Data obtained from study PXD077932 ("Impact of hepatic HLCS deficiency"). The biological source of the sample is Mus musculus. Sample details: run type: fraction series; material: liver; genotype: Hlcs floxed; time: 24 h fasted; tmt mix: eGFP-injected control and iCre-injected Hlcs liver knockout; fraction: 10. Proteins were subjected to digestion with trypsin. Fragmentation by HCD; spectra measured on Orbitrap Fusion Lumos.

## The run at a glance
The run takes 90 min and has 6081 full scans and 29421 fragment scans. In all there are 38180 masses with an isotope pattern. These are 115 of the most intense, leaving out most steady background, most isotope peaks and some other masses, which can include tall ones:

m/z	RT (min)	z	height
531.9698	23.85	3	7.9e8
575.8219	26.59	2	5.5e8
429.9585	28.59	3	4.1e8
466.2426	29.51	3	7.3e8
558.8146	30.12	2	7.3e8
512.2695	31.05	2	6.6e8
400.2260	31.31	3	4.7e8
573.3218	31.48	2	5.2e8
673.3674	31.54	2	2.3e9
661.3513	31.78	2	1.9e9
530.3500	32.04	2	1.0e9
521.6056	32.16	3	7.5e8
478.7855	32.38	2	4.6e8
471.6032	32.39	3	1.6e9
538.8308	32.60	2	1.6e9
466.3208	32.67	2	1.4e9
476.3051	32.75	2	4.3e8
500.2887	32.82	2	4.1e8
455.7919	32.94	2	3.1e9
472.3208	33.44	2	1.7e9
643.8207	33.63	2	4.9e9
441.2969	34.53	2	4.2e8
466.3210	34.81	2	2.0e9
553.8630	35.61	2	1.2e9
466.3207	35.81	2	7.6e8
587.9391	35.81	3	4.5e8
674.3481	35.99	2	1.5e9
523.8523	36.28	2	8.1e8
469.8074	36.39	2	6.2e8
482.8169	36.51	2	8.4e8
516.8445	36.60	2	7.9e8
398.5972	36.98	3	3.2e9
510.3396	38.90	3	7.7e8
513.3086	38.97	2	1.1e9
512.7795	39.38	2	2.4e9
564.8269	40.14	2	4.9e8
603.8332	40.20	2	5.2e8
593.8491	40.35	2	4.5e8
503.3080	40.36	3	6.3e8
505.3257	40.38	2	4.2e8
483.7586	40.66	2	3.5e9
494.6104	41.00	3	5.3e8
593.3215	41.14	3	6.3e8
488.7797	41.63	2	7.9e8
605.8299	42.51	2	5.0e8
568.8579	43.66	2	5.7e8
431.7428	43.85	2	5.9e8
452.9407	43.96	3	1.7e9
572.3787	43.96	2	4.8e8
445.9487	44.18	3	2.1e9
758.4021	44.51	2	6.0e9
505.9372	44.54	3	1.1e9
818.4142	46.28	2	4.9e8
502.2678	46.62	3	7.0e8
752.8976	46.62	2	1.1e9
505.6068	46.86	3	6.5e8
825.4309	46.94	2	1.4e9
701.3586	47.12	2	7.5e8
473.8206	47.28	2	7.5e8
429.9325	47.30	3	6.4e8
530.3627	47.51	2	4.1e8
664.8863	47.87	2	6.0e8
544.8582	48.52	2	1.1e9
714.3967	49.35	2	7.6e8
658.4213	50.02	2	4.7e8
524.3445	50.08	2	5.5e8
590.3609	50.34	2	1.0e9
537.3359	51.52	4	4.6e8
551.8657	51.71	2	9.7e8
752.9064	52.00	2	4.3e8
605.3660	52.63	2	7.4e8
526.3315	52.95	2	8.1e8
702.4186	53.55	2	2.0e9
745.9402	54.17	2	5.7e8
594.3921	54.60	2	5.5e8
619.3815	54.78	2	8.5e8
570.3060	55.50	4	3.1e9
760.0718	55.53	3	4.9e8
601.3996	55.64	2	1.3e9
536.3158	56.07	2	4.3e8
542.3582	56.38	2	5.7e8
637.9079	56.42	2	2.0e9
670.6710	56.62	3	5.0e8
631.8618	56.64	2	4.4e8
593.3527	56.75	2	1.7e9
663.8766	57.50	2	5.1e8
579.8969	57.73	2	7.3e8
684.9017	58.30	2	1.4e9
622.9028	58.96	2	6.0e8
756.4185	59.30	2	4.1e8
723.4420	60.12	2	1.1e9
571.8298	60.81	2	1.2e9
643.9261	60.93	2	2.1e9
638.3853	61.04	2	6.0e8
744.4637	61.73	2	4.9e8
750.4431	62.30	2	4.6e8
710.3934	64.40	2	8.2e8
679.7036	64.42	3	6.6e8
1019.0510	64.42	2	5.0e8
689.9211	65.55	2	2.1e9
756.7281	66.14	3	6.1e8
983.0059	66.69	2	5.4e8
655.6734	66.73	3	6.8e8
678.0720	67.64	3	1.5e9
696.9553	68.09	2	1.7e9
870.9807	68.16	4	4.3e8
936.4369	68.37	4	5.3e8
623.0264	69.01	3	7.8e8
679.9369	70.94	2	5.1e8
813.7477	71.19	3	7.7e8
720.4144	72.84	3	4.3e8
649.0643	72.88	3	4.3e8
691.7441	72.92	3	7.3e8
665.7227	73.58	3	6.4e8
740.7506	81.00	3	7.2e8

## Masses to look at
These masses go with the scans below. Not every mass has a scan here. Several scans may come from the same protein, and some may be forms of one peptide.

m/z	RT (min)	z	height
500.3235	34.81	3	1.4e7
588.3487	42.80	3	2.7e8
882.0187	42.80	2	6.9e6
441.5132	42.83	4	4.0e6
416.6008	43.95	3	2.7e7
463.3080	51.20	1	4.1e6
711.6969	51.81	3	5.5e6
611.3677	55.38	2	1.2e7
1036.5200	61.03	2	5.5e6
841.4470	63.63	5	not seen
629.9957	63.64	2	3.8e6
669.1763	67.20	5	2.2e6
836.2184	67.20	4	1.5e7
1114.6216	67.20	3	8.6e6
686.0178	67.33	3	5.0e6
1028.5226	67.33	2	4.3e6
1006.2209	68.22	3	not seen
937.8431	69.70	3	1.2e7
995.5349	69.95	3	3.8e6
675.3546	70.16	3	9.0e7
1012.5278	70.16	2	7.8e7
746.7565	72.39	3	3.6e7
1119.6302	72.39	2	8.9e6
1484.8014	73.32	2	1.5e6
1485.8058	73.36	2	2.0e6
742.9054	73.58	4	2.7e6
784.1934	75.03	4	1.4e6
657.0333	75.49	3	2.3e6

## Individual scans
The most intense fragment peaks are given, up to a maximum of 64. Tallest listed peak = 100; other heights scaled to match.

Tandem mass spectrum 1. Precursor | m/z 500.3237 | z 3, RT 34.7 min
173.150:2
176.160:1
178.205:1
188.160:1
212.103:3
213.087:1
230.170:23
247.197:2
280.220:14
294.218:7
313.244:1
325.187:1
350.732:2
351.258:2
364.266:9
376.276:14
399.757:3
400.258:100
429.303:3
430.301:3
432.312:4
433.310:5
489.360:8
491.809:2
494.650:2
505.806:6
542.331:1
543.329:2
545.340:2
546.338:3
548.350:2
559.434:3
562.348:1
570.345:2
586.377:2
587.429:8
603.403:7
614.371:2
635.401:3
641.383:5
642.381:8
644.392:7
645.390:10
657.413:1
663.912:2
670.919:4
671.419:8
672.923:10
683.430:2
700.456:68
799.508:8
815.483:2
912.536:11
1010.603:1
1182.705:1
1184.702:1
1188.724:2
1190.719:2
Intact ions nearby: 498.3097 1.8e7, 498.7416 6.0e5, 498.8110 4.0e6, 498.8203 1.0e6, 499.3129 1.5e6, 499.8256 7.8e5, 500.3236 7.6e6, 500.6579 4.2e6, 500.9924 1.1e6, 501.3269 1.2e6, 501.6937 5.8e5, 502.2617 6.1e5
Best hit: (+229.16)-K(+229.16)PDPNIK(+229.16)
Estimated probability: 99%
Close rivals: -
Ion assignments: {"212.103": "int. PN", "213.087": "int. PD", "230.170": "tag ion", "294.218": "b1++", "325.187": "int. PNI", "350.732": "y4++", "376.276": "y1", "400.258": "b3++", "489.360": "y2", "494.650": "precursor-NH3+++", "505.806": "b5++", "559.434": "a1", "562.348": "b6++", "586.377": "y3-NH3", "587.429": "b1", "603.403": "y3", "683.430": "y4-NH3", "700.456": "y4", "799.508": "b3", "815.483": "y5", "912.536": "y6", "1010.603": "b5"}

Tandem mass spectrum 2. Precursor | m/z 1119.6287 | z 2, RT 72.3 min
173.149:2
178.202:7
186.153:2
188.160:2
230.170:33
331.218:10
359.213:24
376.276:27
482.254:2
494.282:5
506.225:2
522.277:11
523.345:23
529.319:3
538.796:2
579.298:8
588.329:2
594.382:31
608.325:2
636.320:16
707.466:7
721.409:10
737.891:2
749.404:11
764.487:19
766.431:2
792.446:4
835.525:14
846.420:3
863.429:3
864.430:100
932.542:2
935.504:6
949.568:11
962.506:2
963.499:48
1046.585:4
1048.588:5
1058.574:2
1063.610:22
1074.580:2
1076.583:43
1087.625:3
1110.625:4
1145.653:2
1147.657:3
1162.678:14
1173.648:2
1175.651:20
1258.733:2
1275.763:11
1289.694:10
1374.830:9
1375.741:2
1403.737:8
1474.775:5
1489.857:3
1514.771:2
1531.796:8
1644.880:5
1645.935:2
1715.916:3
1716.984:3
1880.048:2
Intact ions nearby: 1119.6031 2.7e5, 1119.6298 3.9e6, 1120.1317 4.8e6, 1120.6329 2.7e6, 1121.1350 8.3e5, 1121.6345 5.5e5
Best hit: (+229.16)-EYGGLDVLVNNAGIAFK(+229.16)
Estimated probability: 99%
Close rivals: -
Ion assignments: {"230.170": "tag ion", "331.218": "a1", "359.213": "b1", "376.276": "y1", "494.282": "a2", "522.277": "b2", "523.345": "y2", "579.298": "b3", "594.382": "y3", "608.325": "a4", "636.320": "b4", "707.466": "y4", "721.409": "a5", "749.404": "b5", "764.487": "y5", "835.525": "y6", "846.420": "b6-H2O", "864.430": "b6", "932.542": "y7-NH3", "935.504": "a7", "949.568": "y7", "963.499": "b7", "1046.585": "y8-NH3", "1048.588": "a8", "1058.574": "b8-H2O", "1063.610": "y8", "1076.583": "b8", "1110.625": "precursor-H2O++", "1145.653": "y9-NH3", "1147.657": "a9", "1162.678": "y9", "1175.651": "b9", "1258.733": "y10-NH3", "1275.763": "y10", "1289.694": "b10", "1374.830": "y11", "1375.741": "a11", "1403.737": "b11", "1474.775": "b12", "1489.857": "y12", "1514.771": "b13-NH3", "1531.796": "b13", "1644.880": "b14", "1715.916": "b15", "1716.984": "y15", "1880.048": "y16"}

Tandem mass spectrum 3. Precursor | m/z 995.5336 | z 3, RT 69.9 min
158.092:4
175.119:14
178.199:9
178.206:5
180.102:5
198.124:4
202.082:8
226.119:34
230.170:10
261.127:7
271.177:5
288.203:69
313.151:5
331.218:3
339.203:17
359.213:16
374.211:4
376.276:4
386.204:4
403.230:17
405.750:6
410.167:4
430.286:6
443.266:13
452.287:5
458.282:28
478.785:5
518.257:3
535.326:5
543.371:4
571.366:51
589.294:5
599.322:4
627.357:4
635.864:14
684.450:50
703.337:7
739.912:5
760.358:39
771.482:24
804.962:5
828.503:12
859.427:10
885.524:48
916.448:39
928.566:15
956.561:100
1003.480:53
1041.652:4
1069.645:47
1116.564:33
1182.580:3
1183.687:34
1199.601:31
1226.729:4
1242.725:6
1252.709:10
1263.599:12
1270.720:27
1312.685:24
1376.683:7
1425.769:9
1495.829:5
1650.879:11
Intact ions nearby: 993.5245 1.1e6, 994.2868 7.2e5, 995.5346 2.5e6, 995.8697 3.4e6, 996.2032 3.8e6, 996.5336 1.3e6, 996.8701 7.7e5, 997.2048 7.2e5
Best hit: (+229.16)-EVILSGGAINSPQLLM(+15.99)LSGVGNADDLR
Estimated probability: 99%
Close rivals: -
Ion assignments: {"158.092": "y1-NH3", "175.119": "y1", "198.124": "int. PQ-CO", "202.082": "int. NS", "226.119": "int. PQ", "230.170": "tag ion", "261.127": "int. LM(+15.99)", "271.177": "y2-NH3", "288.203": "y2", "313.151": "int. SPQ", "331.218": "a1", "339.203": "int. PQL", "359.213": "b1", "374.211": "int. LLM(+15.99)", "386.204": "y3-NH3", "403.230": "y3", "430.286": "a2", "452.287": "int. PQLL", "458.282": "b2", "518.257": "y4", "543.371": "a3", "571.366": "b3", "589.294": "y5", "599.322": "int. PQLLM(+15.99)", "684.450": "b4", "703.337": "y6", "760.358": "y7", "771.482": "b5", "828.503": "b6", "859.427": "y8", "885.524": "b7", "916.448": "y9", "928.566": "a8", "956.561": "b8", "1003.480": "y10", "1041.652": "a9", "1069.645": "b9", "1116.564": "y11", "1183.687": "b10", "1199.601": "y12-CH4SO", "1242.725": "a11", "1252.709": "b11-H2O", "1263.599": "y12", "1270.720": "b11", "1312.685": "y13-CH4SO", "1376.683": "y13", "1425.769": "y14-CH4SO", "1495.829": "b13", "1650.879": "y16-CH4SO"}

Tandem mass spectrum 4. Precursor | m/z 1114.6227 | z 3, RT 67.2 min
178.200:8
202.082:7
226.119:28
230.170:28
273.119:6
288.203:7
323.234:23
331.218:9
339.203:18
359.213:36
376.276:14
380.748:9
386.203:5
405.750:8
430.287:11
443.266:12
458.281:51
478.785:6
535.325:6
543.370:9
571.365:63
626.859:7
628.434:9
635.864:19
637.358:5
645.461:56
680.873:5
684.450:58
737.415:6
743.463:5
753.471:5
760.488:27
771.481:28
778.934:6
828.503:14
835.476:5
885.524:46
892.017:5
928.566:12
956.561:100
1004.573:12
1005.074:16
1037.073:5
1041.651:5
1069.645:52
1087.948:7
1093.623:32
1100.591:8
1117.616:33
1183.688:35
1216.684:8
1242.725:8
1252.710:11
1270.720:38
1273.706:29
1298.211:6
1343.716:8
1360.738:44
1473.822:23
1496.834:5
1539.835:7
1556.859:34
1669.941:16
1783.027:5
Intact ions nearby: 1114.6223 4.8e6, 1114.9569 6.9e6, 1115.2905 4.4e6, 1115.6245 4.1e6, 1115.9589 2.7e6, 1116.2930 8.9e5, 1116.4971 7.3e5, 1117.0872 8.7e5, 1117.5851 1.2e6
Against scan 3, the neutral mass is about 357.27 Da heavier. Shared peaks include that scan's b4, b5, b6, b7, b8, b9, b10 and b11. Moved by the same mass: that scan's y2 to 645.461 (y3 here), y3 to 760.488 (y4 here), y7 to 1117.616 (y8 here), y8 to 1216.684 (y9 here), y9 to 1273.706 (y10 here).
Best hit: (+229.16)-EVILSGGAINSPQLLM(+15.99)LSGVGNADDLRK(+229.16)
Estimated probability: 99%
Close rivals: -
Ion assignments: {"202.082": "int. NS", "226.119": "int. PQ", "230.170": "tag ion", "273.119": "int. SGGA", "323.234": "y3++", "331.218": "a1", "339.203": "int. PQL", "359.213": "b1", "376.276": "y1", "380.748": "y4++", "386.203": "int. AINS", "430.287": "a2", "458.281": "b2", "543.370": "a3", "571.365": "b3", "628.434": "y3-NH3", "637.358": "y10++", "645.461": "y3", "680.873": "y11++", "684.450": "b4", "737.415": "y12++", "743.463": "y4-NH3", "753.471": "b5-H2O", "760.488": "y4", "771.481": "b5", "828.503": "b6", "885.524": "b7", "928.566": "a8", "956.561": "b8", "1041.651": "a9", "1069.645": "b9", "1100.591": "y8-NH3", "1117.616": "y8", "1183.688": "b10", "1216.684": "y9", "1242.725": "a11", "1252.710": "b11-H2O", "1270.720": "b11", "1273.706": "y10", "1343.716": "y11-NH3", "1360.738": "y11", "1473.822": "y12", "1556.859": "y13-CH4SO", "1669.941": "y14-CH4SO", "1783.027": "y15-CH4SO"}

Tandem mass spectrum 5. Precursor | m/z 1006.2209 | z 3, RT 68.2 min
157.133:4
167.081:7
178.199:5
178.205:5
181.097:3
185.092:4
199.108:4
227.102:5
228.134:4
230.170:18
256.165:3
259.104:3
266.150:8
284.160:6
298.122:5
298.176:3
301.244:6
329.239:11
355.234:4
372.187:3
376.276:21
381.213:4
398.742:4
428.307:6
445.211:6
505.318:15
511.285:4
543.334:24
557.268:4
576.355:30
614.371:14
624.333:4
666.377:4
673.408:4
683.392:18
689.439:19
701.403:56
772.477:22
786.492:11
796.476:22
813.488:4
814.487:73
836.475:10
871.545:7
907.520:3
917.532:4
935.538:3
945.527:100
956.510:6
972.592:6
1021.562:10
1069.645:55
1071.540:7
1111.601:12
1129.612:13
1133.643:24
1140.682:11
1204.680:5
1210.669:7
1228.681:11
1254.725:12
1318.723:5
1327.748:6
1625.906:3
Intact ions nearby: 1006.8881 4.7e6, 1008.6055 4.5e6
Best hit: (+229.16)-VVDASIMPSVVSGNLNAPTVM(+15.99)IAEK(+229.16)
Estimated probability: 99%
Close rivals: -
Ion assignments: {"167.081": "int. PS-H2O", "181.097": "int. PT-H2O", "185.092": "int. PS", "199.108": "int. PT", "228.134": "int. NL", "230.170": "tag ion", "259.104": "int. SGN", "266.150": "int. PSV-H2O", "284.160": "int. PSV", "298.176": "int. PTV", "301.244": "a1", "329.239": "b1", "372.187": "int. SGNL", "376.276": "y1", "428.307": "b2", "445.211": "int. PTVM(+15.99)", "505.318": "y2", "543.334": "b3", "576.355": "y3", "614.371": "b4", "673.408": "a5", "683.392": "b5-H2O", "689.439": "y4", "701.403": "b5", "772.477": "y5-CH4SO", "786.492": "a6", "796.476": "b6-H2O", "814.487": "b6", "836.475": "y5", "871.545": "y6-CH4SO", "917.532": "y6-H2O", "935.538": "y6", "945.527": "b7", "972.592": "y7-CH4SO", "1069.645": "y8-CH4SO", "1111.601": "b9-H2O", "1129.612": "b9", "1133.643": "y8", "1140.682": "y9-CH4SO", "1204.680": "y9", "1210.669": "b10-H2O", "1228.681": "b10", "1254.725": "y10-CH4SO", "1318.723": "y10", "1327.748": "b11", "1625.906": "y14-CH4SO"}

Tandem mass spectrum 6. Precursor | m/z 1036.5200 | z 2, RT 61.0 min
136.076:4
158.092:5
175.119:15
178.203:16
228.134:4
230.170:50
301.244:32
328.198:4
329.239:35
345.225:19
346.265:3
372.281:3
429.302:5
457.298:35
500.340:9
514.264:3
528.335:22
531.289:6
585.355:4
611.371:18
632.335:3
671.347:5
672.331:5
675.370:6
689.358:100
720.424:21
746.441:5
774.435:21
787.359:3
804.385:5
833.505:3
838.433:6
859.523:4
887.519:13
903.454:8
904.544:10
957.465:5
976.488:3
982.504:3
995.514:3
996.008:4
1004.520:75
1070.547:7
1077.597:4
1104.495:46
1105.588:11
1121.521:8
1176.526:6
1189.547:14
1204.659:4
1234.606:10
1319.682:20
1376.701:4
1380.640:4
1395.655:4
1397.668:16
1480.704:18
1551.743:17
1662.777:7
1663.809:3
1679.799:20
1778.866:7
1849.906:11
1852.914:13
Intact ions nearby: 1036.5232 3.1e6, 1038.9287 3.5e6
Best hit: (+229.16)-VQAM(+15.99)YIW(+31.99)VDGTGEGLR
Estimated probability: 90%
Close rivals: -
Ion assignments: {"136.076": "imm(Y)", "158.092": "y1-NH3", "175.119": "y1", "230.170": "tag ion", "301.244": "a1", "328.198": "y3-NH3", "329.239": "b1", "345.225": "y3", "429.302": "a2", "457.298": "b2", "500.340": "a3", "514.264": "y5-NH3", "528.335": "b3", "531.289": "y5", "611.371": "b4-CH4SO", "632.335": "y6", "671.347": "y7-H2O", "672.331": "y7-NH3", "675.370": "b4", "689.358": "y7", "774.435": "b5-CH4SO", "787.359": "y8-NH3", "804.385": "y8", "838.433": "b5", "887.519": "b6-CH4SO", "903.454": "y9", "1004.520": "precursor-CH4SO++", "1104.495": "y10-NH3", "1105.588": "b7-CH4SO", "1121.521": "y10", "1204.659": "b8-CH4SO", "1234.606": "y11", "1319.682": "b9-CH4SO", "1376.701": "b10-CH4SO", "1380.640": "y12-NH3", "1397.668": "y12", "1480.704": "y13-CH4SO", "1551.743": "y14-CH4SO", "1663.809": "b13-CH4SO", "1679.799": "y15-CH4SO"}

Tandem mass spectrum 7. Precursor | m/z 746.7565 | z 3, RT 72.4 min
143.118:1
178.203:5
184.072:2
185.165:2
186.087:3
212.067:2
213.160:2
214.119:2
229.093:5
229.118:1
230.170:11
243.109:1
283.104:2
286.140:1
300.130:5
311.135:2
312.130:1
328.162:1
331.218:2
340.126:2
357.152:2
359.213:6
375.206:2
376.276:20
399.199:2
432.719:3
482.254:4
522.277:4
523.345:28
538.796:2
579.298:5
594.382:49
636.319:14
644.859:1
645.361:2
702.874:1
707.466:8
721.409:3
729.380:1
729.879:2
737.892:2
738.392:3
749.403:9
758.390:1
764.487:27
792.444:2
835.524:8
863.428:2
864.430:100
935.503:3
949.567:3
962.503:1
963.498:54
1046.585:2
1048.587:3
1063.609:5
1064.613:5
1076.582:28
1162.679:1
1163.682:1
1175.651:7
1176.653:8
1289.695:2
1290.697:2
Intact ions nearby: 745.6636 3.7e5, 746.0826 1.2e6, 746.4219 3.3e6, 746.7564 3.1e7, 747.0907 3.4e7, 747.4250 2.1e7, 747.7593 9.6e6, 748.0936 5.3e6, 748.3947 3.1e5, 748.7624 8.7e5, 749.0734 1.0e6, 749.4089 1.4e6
The same neutral mass as scan 2, at another charge and at about the same time. Recurring here: that scan's y2, y3, y4, y5, y6, y7, y8 and y9.
Best hit: (+229.16)-EYGGLDVLVNNAGIAFK(+229.16)
Estimated probability: 99%
Close rivals: -
Ion assignments: {"185.165": "int. VL-CO", "186.087": "int. NA", "213.160": "int. VL", "214.119": "int. VN", "229.093": "int. NN", "229.118": "int. LD", "230.170": "tag ion", "243.109": "int. NAG", "286.140": "int. GLD", "300.130": "int. NNA", "328.162": "int. VNN", "331.218": "a1", "357.152": "int. NNAG", "359.213": "b1", "376.276": "y1", "399.199": "int. VNNA", "522.277": "b2", "523.345": "y2", "579.298": "b3", "594.382": "y3", "636.319": "b4", "707.466": "y4", "721.409": "a5", "749.403": "b5", "764.487": "y5", "835.524": "y6", "864.430": "b6", "935.503": "a7", "949.567": "y7", "963.498": "b7", "1046.585": "y8-NH3", "1048.587": "a8", "1063.609": "y8", "1064.613": "y8 iso1", "1076.582": "b8", "1162.679": "y9", "1163.682": "y9 iso1", "1175.651": "b9", "1176.653": "b9 iso1", "1289.695": "b10", "1290.697": "b10 iso1"}

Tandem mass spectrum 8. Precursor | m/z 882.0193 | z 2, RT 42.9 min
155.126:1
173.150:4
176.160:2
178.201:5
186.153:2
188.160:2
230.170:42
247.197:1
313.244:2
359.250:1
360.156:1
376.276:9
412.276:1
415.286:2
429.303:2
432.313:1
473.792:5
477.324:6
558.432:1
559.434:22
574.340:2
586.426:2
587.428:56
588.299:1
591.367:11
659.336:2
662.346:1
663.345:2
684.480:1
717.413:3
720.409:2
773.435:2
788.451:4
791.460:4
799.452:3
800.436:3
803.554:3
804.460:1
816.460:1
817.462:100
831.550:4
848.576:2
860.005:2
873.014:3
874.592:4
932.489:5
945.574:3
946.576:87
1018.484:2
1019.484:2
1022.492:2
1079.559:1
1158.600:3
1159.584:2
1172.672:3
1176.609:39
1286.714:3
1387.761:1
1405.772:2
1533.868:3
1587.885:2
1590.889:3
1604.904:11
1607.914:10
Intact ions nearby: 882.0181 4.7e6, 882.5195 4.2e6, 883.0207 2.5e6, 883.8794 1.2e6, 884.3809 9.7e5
Best hit: (+229.16)-K(+229.16)PFDPENTK(+229.16)
Estimated probability: 99%
Close rivals: -
Ion assignments: {"230.170": "tag ion", "359.250": "y1-NH3", "360.156": "int. PFD", "376.276": "y1", "473.792": "b4++", "477.324": "y2", "559.434": "a1", "574.340": "y3-NH3", "587.428": "b1", "591.367": "y3", "684.480": "b2", "720.409": "y4", "799.452": "y5-H2O", "800.436": "y5-NH3", "803.554": "a3", "817.462": "y5", "831.550": "b3", "873.014": "precursor-H2O++", "932.489": "y6", "946.576": "b4", "1079.559": "y7", "1158.600": "y8-H2O", "1159.584": "y8-NH3", "1172.672": "b6", "1176.609": "y8", "1286.714": "b7", "1387.761": "b8"}

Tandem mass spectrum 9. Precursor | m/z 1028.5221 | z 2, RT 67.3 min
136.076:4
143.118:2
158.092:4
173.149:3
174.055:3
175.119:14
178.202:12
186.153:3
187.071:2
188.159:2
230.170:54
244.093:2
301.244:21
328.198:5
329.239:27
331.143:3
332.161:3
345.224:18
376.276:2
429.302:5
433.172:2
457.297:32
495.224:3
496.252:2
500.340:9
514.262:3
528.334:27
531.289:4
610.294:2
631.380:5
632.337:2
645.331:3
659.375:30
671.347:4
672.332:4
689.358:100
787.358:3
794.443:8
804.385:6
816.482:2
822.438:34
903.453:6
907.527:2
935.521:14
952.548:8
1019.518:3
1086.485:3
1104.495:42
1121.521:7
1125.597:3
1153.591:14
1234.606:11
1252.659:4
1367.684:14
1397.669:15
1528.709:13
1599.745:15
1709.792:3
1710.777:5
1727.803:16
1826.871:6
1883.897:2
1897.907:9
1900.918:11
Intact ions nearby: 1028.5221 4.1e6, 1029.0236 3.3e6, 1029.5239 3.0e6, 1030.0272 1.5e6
Against scan 6, this peptide measures about 16.00 Da lighter. Shared peaks include scan 6's y5, y6, y7, y8, y9, y10, y11 and y12. Shifted by that mass: that scan's b4 to 659.375, b5 to 822.438.
Best hit: (+229.16)-VQAMYIW(+31.99)VDGTGEGLR
Estimated probability: 90%
Close rivals: -
Ion assignments: {"136.076": "imm(Y)", "158.092": "y1-NH3", "175.119": "y1", "187.071": "int. GE", "230.170": "tag ion", "244.093": "int. GEG", "301.244": "a1", "328.198": "y3-NH3", "329.239": "b1", "331.143": "int. QAM", "332.161": "int. IW(+31.99)", "345.224": "y3", "429.302": "a2", "433.172": "int. W(+31.99)VD", "457.297": "b2", "495.224": "int. YIW(+31.99)", "500.340": "a3", "514.262": "y5-NH3", "528.334": "b3", "531.289": "y5", "631.380": "a4", "632.337": "y6", "659.375": "b4", "671.347": "y7-H2O", "672.332": "y7-NH3", "689.358": "y7", "787.358": "y8-NH3", "794.443": "a5", "804.385": "y8", "822.438": "b5", "903.453": "y9", "907.527": "a6", "935.521": "b6", "1019.518": "precursor-H2O++", "1104.495": "y10-NH3", "1121.521": "y10", "1125.597": "a7", "1153.591": "b7", "1234.606": "y11", "1252.659": "b8", "1367.684": "b9", "1397.669": "y12", "1528.709": "y13", "1599.745": "y14", "1709.792": "y15-H2O", "1710.777": "y15-NH3", "1727.803": "y15"}

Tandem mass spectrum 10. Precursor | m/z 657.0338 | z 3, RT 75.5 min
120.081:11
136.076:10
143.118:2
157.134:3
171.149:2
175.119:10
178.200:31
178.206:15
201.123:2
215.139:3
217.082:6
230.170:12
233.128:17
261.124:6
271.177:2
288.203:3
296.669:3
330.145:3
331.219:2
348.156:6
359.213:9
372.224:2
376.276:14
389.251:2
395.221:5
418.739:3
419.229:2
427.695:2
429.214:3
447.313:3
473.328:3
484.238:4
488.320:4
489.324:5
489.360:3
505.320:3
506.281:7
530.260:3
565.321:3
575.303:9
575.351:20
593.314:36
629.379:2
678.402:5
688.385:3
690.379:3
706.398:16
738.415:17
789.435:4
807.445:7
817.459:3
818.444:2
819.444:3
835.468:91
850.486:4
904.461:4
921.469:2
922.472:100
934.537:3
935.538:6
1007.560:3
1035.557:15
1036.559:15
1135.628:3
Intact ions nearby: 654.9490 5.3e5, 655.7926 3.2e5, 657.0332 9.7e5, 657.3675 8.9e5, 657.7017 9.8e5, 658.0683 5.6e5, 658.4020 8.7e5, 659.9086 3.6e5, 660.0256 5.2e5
Best hit: (+229.16)-EFSITDLVPYSVTLR
Estimated probability: 99%
Close rivals: -
Ion assignments: {"120.081": "imm(F)", "136.076": "imm(Y)", "175.119": "y1", "201.123": "int. SI", "215.139": "int. IT", "217.082": "int. TD", "230.170": "tag ion", "233.128": "int. PY-CO", "261.124": "int. PY", "271.177": "y2-NH3", "288.203": "y2", "330.145": "int. PYS-H2O", "331.219": "a1", "348.156": "int. PYS", "359.213": "b1", "372.224": "y3-NH3", "389.251": "y3", "488.320": "y4", "506.281": "b2", "565.321": "a3", "575.303": "b3-H2O", "575.351": "y5", "593.314": "b3", "678.402": "a4", "688.385": "b4-H2O", "706.398": "b4", "738.415": "y6", "789.435": "b5-H2O", "807.445": "b5", "817.459": "y7-H2O", "818.444": "y7-NH3", "835.468": "y7", "904.461": "b6-H2O", "922.472": "b6", "934.537": "y8", "1007.560": "a7", "1035.557": "b7", "1036.559": "b7 iso1"}

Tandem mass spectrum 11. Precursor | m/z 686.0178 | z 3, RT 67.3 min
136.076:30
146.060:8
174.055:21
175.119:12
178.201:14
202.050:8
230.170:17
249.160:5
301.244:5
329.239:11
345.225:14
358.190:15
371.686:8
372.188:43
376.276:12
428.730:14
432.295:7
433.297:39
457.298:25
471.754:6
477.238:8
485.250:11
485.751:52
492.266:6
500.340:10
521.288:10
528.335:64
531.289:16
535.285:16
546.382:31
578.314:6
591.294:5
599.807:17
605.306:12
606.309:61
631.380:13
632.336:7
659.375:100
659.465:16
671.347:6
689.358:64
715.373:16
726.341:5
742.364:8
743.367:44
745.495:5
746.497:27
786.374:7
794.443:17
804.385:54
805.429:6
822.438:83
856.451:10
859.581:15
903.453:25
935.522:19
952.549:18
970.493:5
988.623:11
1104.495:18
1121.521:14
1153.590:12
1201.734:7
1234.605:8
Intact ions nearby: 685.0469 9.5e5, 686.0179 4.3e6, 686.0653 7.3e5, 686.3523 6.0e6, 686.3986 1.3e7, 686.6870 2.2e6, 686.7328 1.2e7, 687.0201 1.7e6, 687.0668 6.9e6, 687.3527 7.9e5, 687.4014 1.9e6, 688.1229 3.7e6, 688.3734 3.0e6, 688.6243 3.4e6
The same neutral mass as scan 9, in a different charge state and at about the same time. Recurring here: scan 9's y3, y5, y6, y7, y8, y9, y10 and y11.
Best hit: (+229.16)-VQAMYIW(+31.99)VDGTGEGLR
Estimated probability: 90%
Close rivals: -
Ion assignments: {"136.076": "imm(Y)", "175.119": "y1", "230.170": "tag ion", "301.244": "a1", "329.239": "b1", "345.225": "y3", "457.298": "b2", "500.340": "a3", "528.335": "b3", "531.289": "y5", "631.380": "a4", "632.336": "y6", "659.375": "b4", "671.347": "y7-H2O", "689.358": "y7", "786.374": "y8-H2O", "794.443": "a5", "804.385": "y8", "822.438": "b5", "903.453": "y9", "935.522": "b6", "1104.495": "y10-NH3", "1121.521": "y10", "1153.590": "b7", "1234.605": "y11"}

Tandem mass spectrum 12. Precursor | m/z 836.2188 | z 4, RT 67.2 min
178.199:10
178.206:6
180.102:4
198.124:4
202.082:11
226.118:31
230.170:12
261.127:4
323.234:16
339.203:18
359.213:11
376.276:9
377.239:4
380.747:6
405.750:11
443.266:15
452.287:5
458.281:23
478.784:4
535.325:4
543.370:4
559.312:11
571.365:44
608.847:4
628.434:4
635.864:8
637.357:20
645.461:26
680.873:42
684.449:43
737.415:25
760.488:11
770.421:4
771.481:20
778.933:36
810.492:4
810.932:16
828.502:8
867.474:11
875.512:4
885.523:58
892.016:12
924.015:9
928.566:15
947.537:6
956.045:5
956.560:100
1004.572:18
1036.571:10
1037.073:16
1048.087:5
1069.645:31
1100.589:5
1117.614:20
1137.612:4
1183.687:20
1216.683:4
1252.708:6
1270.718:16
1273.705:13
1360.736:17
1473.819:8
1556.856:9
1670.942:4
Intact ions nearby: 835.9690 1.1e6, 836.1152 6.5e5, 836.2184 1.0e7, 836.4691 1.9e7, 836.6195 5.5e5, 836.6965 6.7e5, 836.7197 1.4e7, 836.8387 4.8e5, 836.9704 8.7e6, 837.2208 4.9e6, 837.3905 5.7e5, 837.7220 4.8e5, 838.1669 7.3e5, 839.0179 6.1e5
Same neutral mass as scan 4, in a different charge state and at about the same time. Recurring here: that scan's y8, y9, y10, y10++, y11, y11++, y12 and y12++.
Best hit: (+229.16)-EVILSGGAINSPQLLM(+15.99)LSGVGNADDLRK(+229.16)
Estimated probability: 99%
Close rivals: -
Ion assignments: {"198.124": "int. PQ-CO", "202.082": "int. NS", "226.118": "int. PQ", "230.170": "tag ion", "261.127": "int. LM(+15.99)", "323.234": "y3++", "339.203": "int. PQL", "359.213": "b1", "376.276": "y1", "380.747": "y4++", "452.287": "int. PQLL", "458.281": "b2", "543.370": "a3", "559.312": "y8++", "571.365": "b3", "608.847": "y9++", "628.434": "y3-NH3", "637.357": "y10++", "645.461": "y3", "680.873": "y11++", "684.449": "b4", "737.415": "y12++", "760.488": "y4", "771.481": "b5", "778.933": "y13-CH4SO++", "810.492": "b6-H2O", "810.932": "y13++", "828.502": "b6", "867.474": "y14++", "875.512": "y5", "885.523": "b7", "892.016": "y15-CH4SO++", "924.015": "y15++", "928.566": "a8", "956.560": "b8", "1004.572": "y17-CH4SO++", "1036.571": "y17++", "1037.073": "y17++ iso1", "1069.645": "b9", "1100.589": "y8-NH3", "1117.614": "y8", "1183.687": "b10", "1216.683": "y9", "1252.708": "b11-H2O", "1270.718": "b11", "1273.705": "y10", "1360.736": "y11", "1473.819": "y12", "1556.856": "y13-CH4SO"}

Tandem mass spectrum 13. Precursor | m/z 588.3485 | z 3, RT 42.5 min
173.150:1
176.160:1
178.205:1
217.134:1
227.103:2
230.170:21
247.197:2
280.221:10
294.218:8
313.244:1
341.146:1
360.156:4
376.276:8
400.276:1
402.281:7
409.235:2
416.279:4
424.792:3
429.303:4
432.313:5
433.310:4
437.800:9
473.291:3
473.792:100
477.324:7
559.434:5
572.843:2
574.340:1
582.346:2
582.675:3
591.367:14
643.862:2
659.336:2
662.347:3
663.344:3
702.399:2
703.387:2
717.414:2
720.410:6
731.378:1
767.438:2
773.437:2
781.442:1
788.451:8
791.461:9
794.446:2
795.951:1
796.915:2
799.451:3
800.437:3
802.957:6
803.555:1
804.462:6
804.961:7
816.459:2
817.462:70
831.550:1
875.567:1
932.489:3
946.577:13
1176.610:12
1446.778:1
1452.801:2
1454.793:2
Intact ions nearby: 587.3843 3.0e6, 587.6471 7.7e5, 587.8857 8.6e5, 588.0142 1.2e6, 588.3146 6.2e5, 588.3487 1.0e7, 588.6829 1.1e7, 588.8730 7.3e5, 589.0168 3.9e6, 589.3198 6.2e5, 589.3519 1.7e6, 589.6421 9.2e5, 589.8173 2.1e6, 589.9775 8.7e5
Same neutral mass as scan 8, in a different charge state and at about the same time. The peaks in common include scan 8's b4++, y1, y2, y3, y4, y5, y6 and y8.
Best hit: (+229.16)-K(+229.16)PFDPENTK(+229.16)
Estimated probability: 99%
Close rivals: -
Ion assignments: {"227.103": "int. PE", "230.170": "tag ion", "294.218": "b1++", "341.146": "int. PEN", "360.156": "int. PFD", "376.276": "y1", "409.235": "y5++", "416.279": "b3++", "473.792": "b4++", "477.324": "y2", "559.434": "a1", "574.340": "y3-NH3", "582.346": "precursor-H2O+++", "582.675": "precursor-NH3+++", "591.367": "y3", "643.862": "b7++", "702.399": "y4-H2O", "703.387": "y4-NH3", "720.410": "y4", "799.451": "y5-H2O", "800.437": "y5-NH3", "803.555": "a3", "817.462": "y5", "831.550": "b3", "932.489": "y6", "946.577": "b4", "1176.610": "y8"}

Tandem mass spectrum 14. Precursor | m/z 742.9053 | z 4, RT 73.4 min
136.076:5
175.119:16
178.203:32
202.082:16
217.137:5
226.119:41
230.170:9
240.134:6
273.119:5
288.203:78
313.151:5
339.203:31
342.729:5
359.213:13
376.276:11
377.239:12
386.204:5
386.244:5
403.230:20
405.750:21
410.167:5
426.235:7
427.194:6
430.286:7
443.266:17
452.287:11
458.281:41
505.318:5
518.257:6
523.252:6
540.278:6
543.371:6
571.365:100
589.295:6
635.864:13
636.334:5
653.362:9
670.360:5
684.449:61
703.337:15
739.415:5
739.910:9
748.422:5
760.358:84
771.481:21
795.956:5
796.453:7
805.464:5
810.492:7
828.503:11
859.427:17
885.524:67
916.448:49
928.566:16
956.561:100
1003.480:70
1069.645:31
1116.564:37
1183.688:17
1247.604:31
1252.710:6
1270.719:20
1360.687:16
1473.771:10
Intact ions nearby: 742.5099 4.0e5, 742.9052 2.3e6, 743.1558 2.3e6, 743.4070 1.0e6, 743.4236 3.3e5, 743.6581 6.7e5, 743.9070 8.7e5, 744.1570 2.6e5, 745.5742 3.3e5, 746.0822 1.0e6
Against scan 3, the neutral mass is about 15.99 Da lighter. The peaks in common include scan 3's y4, y5, y6, y7, y8, y9, y10 and y11. Moved by the same mass: that scan's y12 to 1247.604, y13 to 1360.687.
Best hit: (+229.16)-EVILSGGAINSPQLLMLSGVGNADDLR
Estimated probability: 99%
Close rivals: -
Ion assignments: {"175.119": "y1", "202.082": "int. NS", "226.119": "int. PQ", "230.170": "tag ion", "273.119": "int. SGGA", "288.203": "y2", "313.151": "int. SPQ", "339.203": "int. PQL", "359.213": "b1", "386.204": "y3-NH3", "403.230": "y3", "426.235": "int. SPQL", "427.194": "int. NSPQ", "430.286": "a2", "452.287": "int. PQLL", "458.281": "b2", "518.257": "y4", "543.371": "a3", "571.365": "b3", "589.295": "y5", "684.449": "b4", "703.337": "y6", "760.358": "y7", "771.481": "b5", "810.492": "b6-H2O", "828.503": "b6", "859.427": "y8", "885.524": "b7", "916.448": "y9", "928.566": "a8", "956.561": "b8", "1003.480": "y10", "1069.645": "b9", "1116.564": "y11", "1183.688": "b10", "1247.604": "y12", "1252.710": "b11-H2O", "1270.719": "b11", "1360.687": "y13", "1473.771": "y14"}

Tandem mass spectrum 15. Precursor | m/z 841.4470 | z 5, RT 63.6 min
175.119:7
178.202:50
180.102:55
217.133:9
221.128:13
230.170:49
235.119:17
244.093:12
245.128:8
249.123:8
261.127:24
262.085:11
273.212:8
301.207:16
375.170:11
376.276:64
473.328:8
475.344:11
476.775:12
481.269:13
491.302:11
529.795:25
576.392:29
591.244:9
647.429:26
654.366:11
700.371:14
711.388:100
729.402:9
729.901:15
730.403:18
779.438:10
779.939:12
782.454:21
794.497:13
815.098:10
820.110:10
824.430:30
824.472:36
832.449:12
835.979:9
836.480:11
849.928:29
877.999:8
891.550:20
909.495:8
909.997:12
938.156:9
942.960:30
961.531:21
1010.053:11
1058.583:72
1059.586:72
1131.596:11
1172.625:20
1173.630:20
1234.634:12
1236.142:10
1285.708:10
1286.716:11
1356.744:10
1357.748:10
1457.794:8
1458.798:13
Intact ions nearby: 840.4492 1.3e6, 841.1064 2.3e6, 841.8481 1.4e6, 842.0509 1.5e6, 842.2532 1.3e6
Best hit: (+229.16)-APVSRPDATSTSPSDAN(+0.98)GTAK(+229.16)PPFLSGENPFATVK(+229.16)
Estimated probability: 85%
Close rivals: -
Ion assignments: {"230.170": "tag ion", "244.093": "int. AN(+0.98)G", "273.212": "a1", "301.207": "b1", "376.276": "y1", "475.344": "y2", "476.775": "b7++", "576.392": "y3", "647.429": "y4", "700.371": "b12++", "794.497": "y5", "824.430": "b21+++", "849.928": "b15++", "891.550": "y6", "938.156": "b24+++", "942.960": "b17++", "1236.142": "b21++"}

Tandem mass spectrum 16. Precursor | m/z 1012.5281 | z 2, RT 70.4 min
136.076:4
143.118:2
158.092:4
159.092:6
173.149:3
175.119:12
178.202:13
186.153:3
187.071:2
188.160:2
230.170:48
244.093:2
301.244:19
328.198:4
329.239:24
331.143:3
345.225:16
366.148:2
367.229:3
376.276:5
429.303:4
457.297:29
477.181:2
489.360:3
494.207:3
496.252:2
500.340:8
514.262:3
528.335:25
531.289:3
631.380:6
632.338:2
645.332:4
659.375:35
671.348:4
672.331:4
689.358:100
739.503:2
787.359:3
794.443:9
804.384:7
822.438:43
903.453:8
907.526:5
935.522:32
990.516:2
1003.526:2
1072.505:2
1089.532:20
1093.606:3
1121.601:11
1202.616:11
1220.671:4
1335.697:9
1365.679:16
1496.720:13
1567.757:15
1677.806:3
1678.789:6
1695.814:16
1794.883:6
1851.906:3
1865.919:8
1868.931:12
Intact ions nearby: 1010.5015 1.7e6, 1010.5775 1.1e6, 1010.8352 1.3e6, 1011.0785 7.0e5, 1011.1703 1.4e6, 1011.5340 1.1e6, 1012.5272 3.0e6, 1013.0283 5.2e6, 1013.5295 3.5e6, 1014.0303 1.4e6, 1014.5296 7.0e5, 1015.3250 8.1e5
Against scan 9, the neutral mass is about 31.99 Da lighter. The peaks in common include that scan's b6, y1, y3, y5, y6, y7, y8 and y9. Shifted by that mass: that scan's b7 to 1121.601, b8 to 1220.671, b9 to 1335.697, y10 to 1089.532, y11 to 1202.616.
Best hit: (+229.16)-VQAMYIWVDGTGEGLR
Estimated probability: 99%
Close rivals: -
Ion assignments: {"136.076": "imm(Y)", "158.092": "y1-NH3", "159.092": "imm(W)", "175.119": "y1", "187.071": "int. GE", "230.170": "tag ion", "244.093": "int. GEG", "301.244": "a1", "328.198": "y3-NH3", "329.239": "b1", "331.143": "int. QAM", "345.225": "y3", "366.148": "int. AMY", "429.303": "a2", "457.297": "b2", "494.207": "int. QAMY", "500.340": "a3", "514.262": "y5-NH3", "528.335": "b3", "531.289": "y5", "631.380": "a4", "632.338": "y6", "659.375": "b4", "671.348": "y7-H2O", "672.331": "y7-NH3", "689.358": "y7", "787.359": "y8-NH3", "794.443": "a5", "804.384": "y8", "822.438": "b5", "903.453": "y9", "907.526": "a6", "935.522": "b6", "1003.526": "precursor-H2O++", "1072.505": "y10-NH3", "1089.532": "y10", "1093.606": "a7", "1121.601": "b7", "1202.616": "y11", "1220.671": "b8", "1335.697": "b9", "1365.679": "y12", "1496.720": "y13", "1567.757": "y14", "1677.806": "y15-H2O", "1678.789": "y15-NH3", "1695.814": "y15"}

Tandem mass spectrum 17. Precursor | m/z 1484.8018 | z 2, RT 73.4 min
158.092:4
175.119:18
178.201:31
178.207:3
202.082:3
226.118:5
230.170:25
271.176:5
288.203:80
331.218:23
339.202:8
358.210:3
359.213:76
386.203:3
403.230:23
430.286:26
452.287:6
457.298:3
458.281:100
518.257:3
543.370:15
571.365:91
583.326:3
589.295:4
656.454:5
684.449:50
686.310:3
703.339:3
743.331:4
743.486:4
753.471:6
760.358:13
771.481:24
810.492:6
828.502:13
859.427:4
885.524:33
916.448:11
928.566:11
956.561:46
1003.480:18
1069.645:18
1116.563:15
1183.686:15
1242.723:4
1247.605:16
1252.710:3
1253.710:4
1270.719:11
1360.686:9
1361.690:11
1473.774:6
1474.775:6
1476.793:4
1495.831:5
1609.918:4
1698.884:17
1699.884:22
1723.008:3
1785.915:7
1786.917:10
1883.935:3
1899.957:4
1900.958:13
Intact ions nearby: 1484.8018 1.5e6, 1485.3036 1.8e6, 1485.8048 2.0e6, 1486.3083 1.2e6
The same neutral mass as scan 14, at another charge and at about the same time. The peaks in common include that scan's y7, y8, y9, y10, y11, y12, y13 and y14.
Best hit: (+229.16)-EVILSGGAINSPQLLMLSGVGNADDLR
Estimated probability: 99%
Close rivals: -
Ion assignments: {"158.092": "y1-NH3", "175.119": "y1", "202.082": "int. NS", "226.118": "int. PQ", "230.170": "tag ion", "271.176": "y2-NH3", "288.203": "y2", "331.218": "a1", "339.202": "int. PQL", "359.213": "b1", "386.203": "y3-NH3", "403.230": "y3", "430.286": "a2", "452.287": "int. PQLL", "458.281": "b2", "518.257": "y4", "543.370": "a3", "571.365": "b3", "583.326": "int. PQLLM", "589.295": "y5", "656.454": "a4", "684.449": "b4", "686.310": "y6-NH3", "703.339": "y6", "743.331": "y7-NH3", "743.486": "a5", "753.471": "b5-H2O", "760.358": "y7", "771.481": "b5", "810.492": "b6-H2O", "828.502": "b6", "859.427": "y8", "885.524": "b7", "916.448": "y9", "928.566": "a8", "956.561": "b8", "1003.480": "y10", "1069.645": "b9", "1116.563": "y11", "1183.686": "b10", "1242.723": "a11", "1247.605": "y12", "1252.710": "b11-H2O", "1253.710": "b11-H2O iso1", "1270.719": "b11", "1360.686": "y13", "1361.690": "y13 iso1", "1473.774": "y14", "1474.775": "y14 iso1", "1495.831": "b13", "1698.884": "y16", "1699.884": "y16 iso1", "1785.915": "y17", "1786.917": "y17 iso1", "1899.957": "y18"}

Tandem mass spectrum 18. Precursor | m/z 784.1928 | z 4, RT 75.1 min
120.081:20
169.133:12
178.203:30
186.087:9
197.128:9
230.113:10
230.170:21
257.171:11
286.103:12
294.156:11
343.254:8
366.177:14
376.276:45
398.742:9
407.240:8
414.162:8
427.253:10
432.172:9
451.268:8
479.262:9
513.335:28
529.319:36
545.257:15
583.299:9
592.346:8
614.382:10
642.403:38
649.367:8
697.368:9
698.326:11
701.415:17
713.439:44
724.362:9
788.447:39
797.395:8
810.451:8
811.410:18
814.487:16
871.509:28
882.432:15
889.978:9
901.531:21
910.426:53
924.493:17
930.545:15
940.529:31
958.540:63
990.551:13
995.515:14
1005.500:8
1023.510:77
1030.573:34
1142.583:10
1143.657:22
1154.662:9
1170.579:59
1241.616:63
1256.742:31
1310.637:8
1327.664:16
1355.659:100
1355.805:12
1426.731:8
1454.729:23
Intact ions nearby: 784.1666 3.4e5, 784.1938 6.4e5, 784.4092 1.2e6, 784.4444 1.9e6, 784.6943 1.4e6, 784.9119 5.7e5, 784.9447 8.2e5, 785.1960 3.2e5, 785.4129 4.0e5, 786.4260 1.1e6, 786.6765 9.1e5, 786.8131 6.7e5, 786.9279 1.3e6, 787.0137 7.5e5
Best hit: (+229.16)-IGEIATGSPVSTELGHVLIEISSTHK(+229.16)
Estimated probability: 99%
Close rivals: -
Ion assignments: {"169.133": "int. PV-CO", "197.128": "int. PV", "230.113": "int. ATG", "230.170": "tag ion", "257.171": "y2++", "294.156": "int. GHV", "343.254": "b1", "376.276": "y1", "407.240": "int. LGHV", "451.268": "y6++", "513.335": "y2", "529.319": "b3", "614.382": "y3", "642.403": "b4", "701.415": "y4", "713.439": "b5", "788.447": "y5", "814.487": "b6", "871.509": "b7", "889.978": "b16++", "901.531": "y6", "930.545": "a8", "940.529": "b8-H2O", "958.540": "b8", "990.551": "y16++", "1030.573": "y7", "1143.657": "y8", "1154.662": "b10", "1256.742": "y9", "1355.805": "y10"}

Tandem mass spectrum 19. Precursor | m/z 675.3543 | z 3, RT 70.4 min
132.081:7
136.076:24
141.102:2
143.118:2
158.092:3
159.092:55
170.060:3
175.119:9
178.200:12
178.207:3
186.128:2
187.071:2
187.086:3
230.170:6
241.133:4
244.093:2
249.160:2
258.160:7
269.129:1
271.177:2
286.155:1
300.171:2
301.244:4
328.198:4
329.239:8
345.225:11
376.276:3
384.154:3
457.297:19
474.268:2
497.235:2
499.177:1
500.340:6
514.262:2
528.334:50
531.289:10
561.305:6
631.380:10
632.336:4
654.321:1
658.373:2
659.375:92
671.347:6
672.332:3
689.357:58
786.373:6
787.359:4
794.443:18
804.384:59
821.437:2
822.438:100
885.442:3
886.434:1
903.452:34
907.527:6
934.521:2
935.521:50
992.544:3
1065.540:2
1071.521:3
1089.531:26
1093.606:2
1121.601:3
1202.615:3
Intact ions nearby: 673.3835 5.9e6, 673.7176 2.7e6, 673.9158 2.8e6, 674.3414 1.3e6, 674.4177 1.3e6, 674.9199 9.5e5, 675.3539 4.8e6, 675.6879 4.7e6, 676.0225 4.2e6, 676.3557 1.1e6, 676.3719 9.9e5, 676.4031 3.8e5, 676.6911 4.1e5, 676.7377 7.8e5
The same neutral mass as scan 16, at another charge and at about the same time. Shared peaks include scan 16's y3, y5, y6, y7, y8, y9, y10 and y11.
Best hit: (+229.16)-VQAMYIWVDGTGEGLR
Estimated probability: 99%
Close rivals: -
Ion assignments: {"136.076": "imm(Y)", "158.092": "y1-NH3", "159.092": "imm(W)", "175.119": "y1", "187.071": "int. GE", "230.170": "tag ion", "244.093": "int. GEG", "258.160": "int. WV-CO", "271.177": "y2-NH3", "286.155": "int. WV", "300.171": "int. IW", "301.244": "a1", "328.198": "y3-NH3", "329.239": "b1", "345.225": "y3", "457.297": "b2", "474.268": "y4", "500.340": "a3", "514.262": "y5-NH3", "528.334": "b3", "531.289": "y5", "631.380": "a4", "632.336": "y6", "659.375": "b4", "671.347": "y7-H2O", "672.332": "y7-NH3", "689.357": "y7", "786.373": "y8-H2O", "787.359": "y8-NH3", "794.443": "a5", "804.384": "y8", "822.438": "b5", "885.442": "y9-H2O", "886.434": "y9-NH3", "903.452": "y9", "907.527": "a6", "935.521": "b6", "1071.521": "y10-H2O", "1089.531": "y10", "1093.606": "a7", "1121.601": "b7", "1202.615": "y11"}

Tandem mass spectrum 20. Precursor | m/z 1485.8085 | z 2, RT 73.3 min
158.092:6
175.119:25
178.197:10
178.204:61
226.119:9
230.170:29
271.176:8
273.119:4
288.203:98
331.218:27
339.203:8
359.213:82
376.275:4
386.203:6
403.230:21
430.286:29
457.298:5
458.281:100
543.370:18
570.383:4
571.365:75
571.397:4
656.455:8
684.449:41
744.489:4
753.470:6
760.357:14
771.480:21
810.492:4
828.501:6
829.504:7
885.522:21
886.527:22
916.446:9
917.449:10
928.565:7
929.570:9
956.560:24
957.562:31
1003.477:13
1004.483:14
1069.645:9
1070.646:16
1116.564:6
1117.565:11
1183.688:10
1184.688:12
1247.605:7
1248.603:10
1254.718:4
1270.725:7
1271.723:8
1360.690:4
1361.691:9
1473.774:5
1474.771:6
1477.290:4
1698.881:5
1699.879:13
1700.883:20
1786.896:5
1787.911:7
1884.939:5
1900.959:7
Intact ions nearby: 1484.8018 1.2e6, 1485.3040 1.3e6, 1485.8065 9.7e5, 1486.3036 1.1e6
Best hit: (+229.16)-EVILSGGAINSPQLLMLSGVGNADDLR isolated at M+2
Estimated probability: 98%
Close rivals: -
Ion assignments: {"158.092": "y1-NH3", "175.119": "y1", "226.119": "int. PQ", "230.170": "tag ion", "271.176": "y2-NH3", "273.119": "int. SGGA", "288.203": "y2", "331.218": "a1", "339.203": "int. PQL", "359.213": "b1", "386.203": "y3-NH3", "403.230": "y3", "430.286": "a2", "458.281": "b2", "543.370": "a3", "571.365": "b3", "656.455": "a4", "684.449": "b4", "753.470": "b5-H2O", "760.357": "y7", "771.480": "b5", "810.492": "b6-H2O", "828.501": "b6", "829.504": "b6 iso1", "885.522": "b7", "886.527": "b7 iso1", "916.446": "y9", "917.449": "y9 iso1", "928.565": "a8", "929.570": "a8 iso1", "956.560": "b8", "957.562": "b8 iso1", "1003.477": "y10", "1004.483": "y10 iso1", "1069.645": "b9", "1070.646": "b9 iso1", "1116.564": "y11", "1117.565": "y11 iso1", "1183.688": "b10", "1184.688": "b10 iso1", "1247.605": "y12", "1248.603": "y12 iso1", "1270.725": "b11", "1271.723": "b11 iso1", "1360.690": "y13", "1361.691": "y13 iso1", "1473.774": "y14", "1474.771": "y14 iso1", "1698.881": "y16", "1699.879": "y16 iso1", "1700.883": "y16 iso2"}

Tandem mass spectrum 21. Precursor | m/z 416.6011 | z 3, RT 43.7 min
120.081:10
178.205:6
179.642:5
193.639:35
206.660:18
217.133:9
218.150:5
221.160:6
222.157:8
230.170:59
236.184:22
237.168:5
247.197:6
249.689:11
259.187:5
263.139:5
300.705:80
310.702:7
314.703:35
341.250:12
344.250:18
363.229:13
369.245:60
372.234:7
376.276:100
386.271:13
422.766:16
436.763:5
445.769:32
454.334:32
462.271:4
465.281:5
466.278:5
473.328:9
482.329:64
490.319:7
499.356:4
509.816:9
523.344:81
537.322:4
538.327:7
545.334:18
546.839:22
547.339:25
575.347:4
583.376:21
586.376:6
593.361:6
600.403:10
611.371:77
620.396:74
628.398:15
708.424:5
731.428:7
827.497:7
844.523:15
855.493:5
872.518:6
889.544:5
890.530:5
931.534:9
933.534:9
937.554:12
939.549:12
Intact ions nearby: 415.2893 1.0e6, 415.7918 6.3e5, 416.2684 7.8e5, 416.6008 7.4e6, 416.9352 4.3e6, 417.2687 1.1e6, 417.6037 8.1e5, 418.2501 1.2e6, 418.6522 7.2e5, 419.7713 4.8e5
Best hit: (+229.16)-RLTSANK(+229.16)
Estimated probability: 40%
Close rivals: -
Ion assignments: {"193.639": "b1++", "230.170": "tag ion", "300.705": "b3++", "376.276": "y1", "386.271": "b1", "436.763": "b6++", "482.329": "b2-NH3", "490.319": "y2", "499.356": "b2", "583.376": "b3-NH3", "600.403": "b3", "731.428": "y5-H2O", "844.523": "a6", "855.493": "b6-NH3", "872.518": "b6"}

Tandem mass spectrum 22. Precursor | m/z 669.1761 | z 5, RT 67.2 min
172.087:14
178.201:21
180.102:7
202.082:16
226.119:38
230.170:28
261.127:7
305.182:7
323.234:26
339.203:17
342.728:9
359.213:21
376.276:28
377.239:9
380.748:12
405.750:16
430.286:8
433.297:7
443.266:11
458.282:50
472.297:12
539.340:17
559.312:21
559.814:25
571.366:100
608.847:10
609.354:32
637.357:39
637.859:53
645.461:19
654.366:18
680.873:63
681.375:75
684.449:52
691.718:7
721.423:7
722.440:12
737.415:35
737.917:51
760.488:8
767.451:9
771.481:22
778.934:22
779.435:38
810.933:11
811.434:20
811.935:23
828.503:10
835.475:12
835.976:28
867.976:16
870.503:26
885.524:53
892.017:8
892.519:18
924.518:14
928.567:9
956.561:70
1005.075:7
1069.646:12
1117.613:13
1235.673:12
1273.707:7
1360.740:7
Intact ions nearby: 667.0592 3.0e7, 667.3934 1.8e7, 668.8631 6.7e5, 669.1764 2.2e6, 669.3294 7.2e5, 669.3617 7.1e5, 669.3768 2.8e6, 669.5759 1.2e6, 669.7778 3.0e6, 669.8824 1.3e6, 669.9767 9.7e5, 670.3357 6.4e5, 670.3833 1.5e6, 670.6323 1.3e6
The same neutral mass as scan 12, at another charge and at about the same time. Recurring here: that scan's y8++, y9++, y10, y10++, y11, y11++, y12++ and y13++.
Best hit: (+229.16)-EVILSGGAINSPQLLM(+15.99)LSGVGNADDLRK(+229.16)
Estimated probability: 99%
Close rivals: -
Ion assignments: {"202.082": "int. NS", "226.119": "int. PQ", "230.170": "tag ion", "261.127": "int. LM(+15.99)", "323.234": "y3++", "339.203": "int. PQL", "359.213": "b1", "376.276": "y1", "380.748": "y4++", "430.286": "a2", "458.282": "b2", "559.312": "y8++", "559.814": "y8++ iso1", "571.366": "b3", "608.847": "y9++", "637.357": "y10++", "637.859": "y10++ iso1", "645.461": "y3", "680.873": "y11++", "681.375": "y11++ iso1", "684.449": "b4", "737.415": "y12++", "737.917": "y12++ iso1", "760.488": "y4", "771.481": "b5", "778.934": "y13-CH4SO++", "779.435": "y13-CH4SO++ iso1", "810.933": "y13++", "811.434": "y13++ iso1", "811.935": "y13++ iso2", "828.503": "b6", "885.524": "b7", "928.567": "a8", "956.561": "b8", "1069.646": "b9", "1117.613": "y8", "1273.707": "y10", "1360.740": "y11"}

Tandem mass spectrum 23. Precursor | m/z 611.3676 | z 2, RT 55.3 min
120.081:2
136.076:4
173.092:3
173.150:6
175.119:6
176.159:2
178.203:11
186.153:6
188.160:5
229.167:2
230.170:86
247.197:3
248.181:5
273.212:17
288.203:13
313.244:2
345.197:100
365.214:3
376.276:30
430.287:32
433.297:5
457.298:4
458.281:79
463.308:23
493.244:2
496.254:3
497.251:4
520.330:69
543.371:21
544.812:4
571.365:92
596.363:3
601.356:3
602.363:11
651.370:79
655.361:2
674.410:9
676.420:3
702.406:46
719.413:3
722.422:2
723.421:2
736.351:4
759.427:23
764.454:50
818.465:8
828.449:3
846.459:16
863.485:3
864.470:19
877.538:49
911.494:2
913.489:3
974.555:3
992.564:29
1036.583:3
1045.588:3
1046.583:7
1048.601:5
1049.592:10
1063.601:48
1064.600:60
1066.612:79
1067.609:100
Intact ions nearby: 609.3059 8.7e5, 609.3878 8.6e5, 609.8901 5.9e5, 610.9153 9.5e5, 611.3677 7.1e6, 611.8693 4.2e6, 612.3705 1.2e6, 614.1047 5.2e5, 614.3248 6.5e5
Best hit: (+229.16)-DLLMGSK(+229.16)
Estimated probability: 99%
Close rivals: -
Ion assignments: {"230.170": "tag ion", "345.197": "b1", "376.276": "y1", "430.287": "a2", "458.281": "b2", "463.308": "y2", "520.330": "y3", "543.371": "a3", "571.365": "b3", "602.363": "precursor-H2O++", "651.370": "y4", "674.410": "a4", "702.406": "b4", "759.427": "b5", "764.454": "y5", "818.465": "a6", "828.449": "b6-H2O", "846.459": "b6", "877.538": "y6"}

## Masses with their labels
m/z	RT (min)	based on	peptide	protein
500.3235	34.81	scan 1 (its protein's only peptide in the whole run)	(+229.16)-K(+229.16)PDPNIK(+229.16)	Dync1li2 (rests on one peptide)
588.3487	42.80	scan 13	(+229.16)-K(+229.16)PFDPENTK(+229.16)	Serpina1e
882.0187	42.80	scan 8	(+229.16)-K(+229.16)PFDPENTK(+229.16)	Serpina1e
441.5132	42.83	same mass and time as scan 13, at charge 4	(+229.16)-K(+229.16)PFDPENTK(+229.16)	Serpina1e
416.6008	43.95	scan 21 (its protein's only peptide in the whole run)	(+229.16)-RLTSANK(+229.16) (only a guess)	Hsf5, if the peptide is right (rests on one peptide)
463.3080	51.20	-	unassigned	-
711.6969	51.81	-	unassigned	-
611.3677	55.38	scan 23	(+229.16)-DLLMGSK(+229.16)	Chdh
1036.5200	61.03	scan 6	(+229.16)-VQAM(+15.99)YIW(+31.99)VDGTGEGLR	Glul
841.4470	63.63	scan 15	(+229.16)-APVSRPDATSTSPSDAN(+0.98)GTAK(+229.16)PPFLSGENPFATVK(+229.16)	Baiap2l1
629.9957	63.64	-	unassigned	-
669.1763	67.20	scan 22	(+229.16)-EVILSGGAINSPQLLM(+15.99)LSGVGNADDLRK(+229.16)	Chdh
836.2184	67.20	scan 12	(+229.16)-EVILSGGAINSPQLLM(+15.99)LSGVGNADDLRK(+229.16)	Chdh
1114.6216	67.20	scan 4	(+229.16)-EVILSGGAINSPQLLM(+15.99)LSGVGNADDLRK(+229.16)	Chdh
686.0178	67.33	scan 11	(+229.16)-VQAMYIW(+31.99)VDGTGEGLR	Glul
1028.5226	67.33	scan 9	(+229.16)-VQAMYIW(+31.99)VDGTGEGLR	Glul
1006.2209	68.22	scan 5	(+229.16)-VVDASIMPSVVSGNLNAPTVM(+15.99)IAEK(+229.16)	Chdh
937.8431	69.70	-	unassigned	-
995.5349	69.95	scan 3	(+229.16)-EVILSGGAINSPQLLM(+15.99)LSGVGNADDLR	Chdh
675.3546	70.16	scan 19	(+229.16)-VQAMYIWVDGTGEGLR	Glul
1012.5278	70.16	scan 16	(+229.16)-VQAMYIWVDGTGEGLR	Glul
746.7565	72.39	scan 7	(+229.16)-EYGGLDVLVNNAGIAFK(+229.16)	Cbr1
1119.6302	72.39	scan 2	(+229.16)-EYGGLDVLVNNAGIAFK(+229.16)	Cbr1
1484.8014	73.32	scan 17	(+229.16)-EVILSGGAINSPQLLMLSGVGNADDLR	Chdh
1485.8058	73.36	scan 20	(+229.16)-EVILSGGAINSPQLLMLSGVGNADDLR isolated at M+2	Chdh
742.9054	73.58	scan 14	(+229.16)-EVILSGGAINSPQLLMLSGVGNADDLR	Chdh
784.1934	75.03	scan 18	(+229.16)-IGEIATGSPVSTELGHVLIEISSTHK(+229.16)	Baiap2l1
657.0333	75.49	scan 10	(+229.16)-EFSITDLVPYSVTLR	Hspa4l

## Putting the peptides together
- Scans 3, 4, 5, 12, 14, 17, 20, 22 and 23: 4 peptides of Choline dehydrogenase, mitochondrial (Chdh, Q8BJ64). These scans cover residues 78-84, 293-320 and 544-568 of its 596 residues.
- Scans 15 and 18: 2 peptides of BAR/IMD domain-containing adapter protein 2-like 1 (Baiap2l1, Q9DBJ3). These scans cover residues 58-83 and 465-499 of its 514 residues.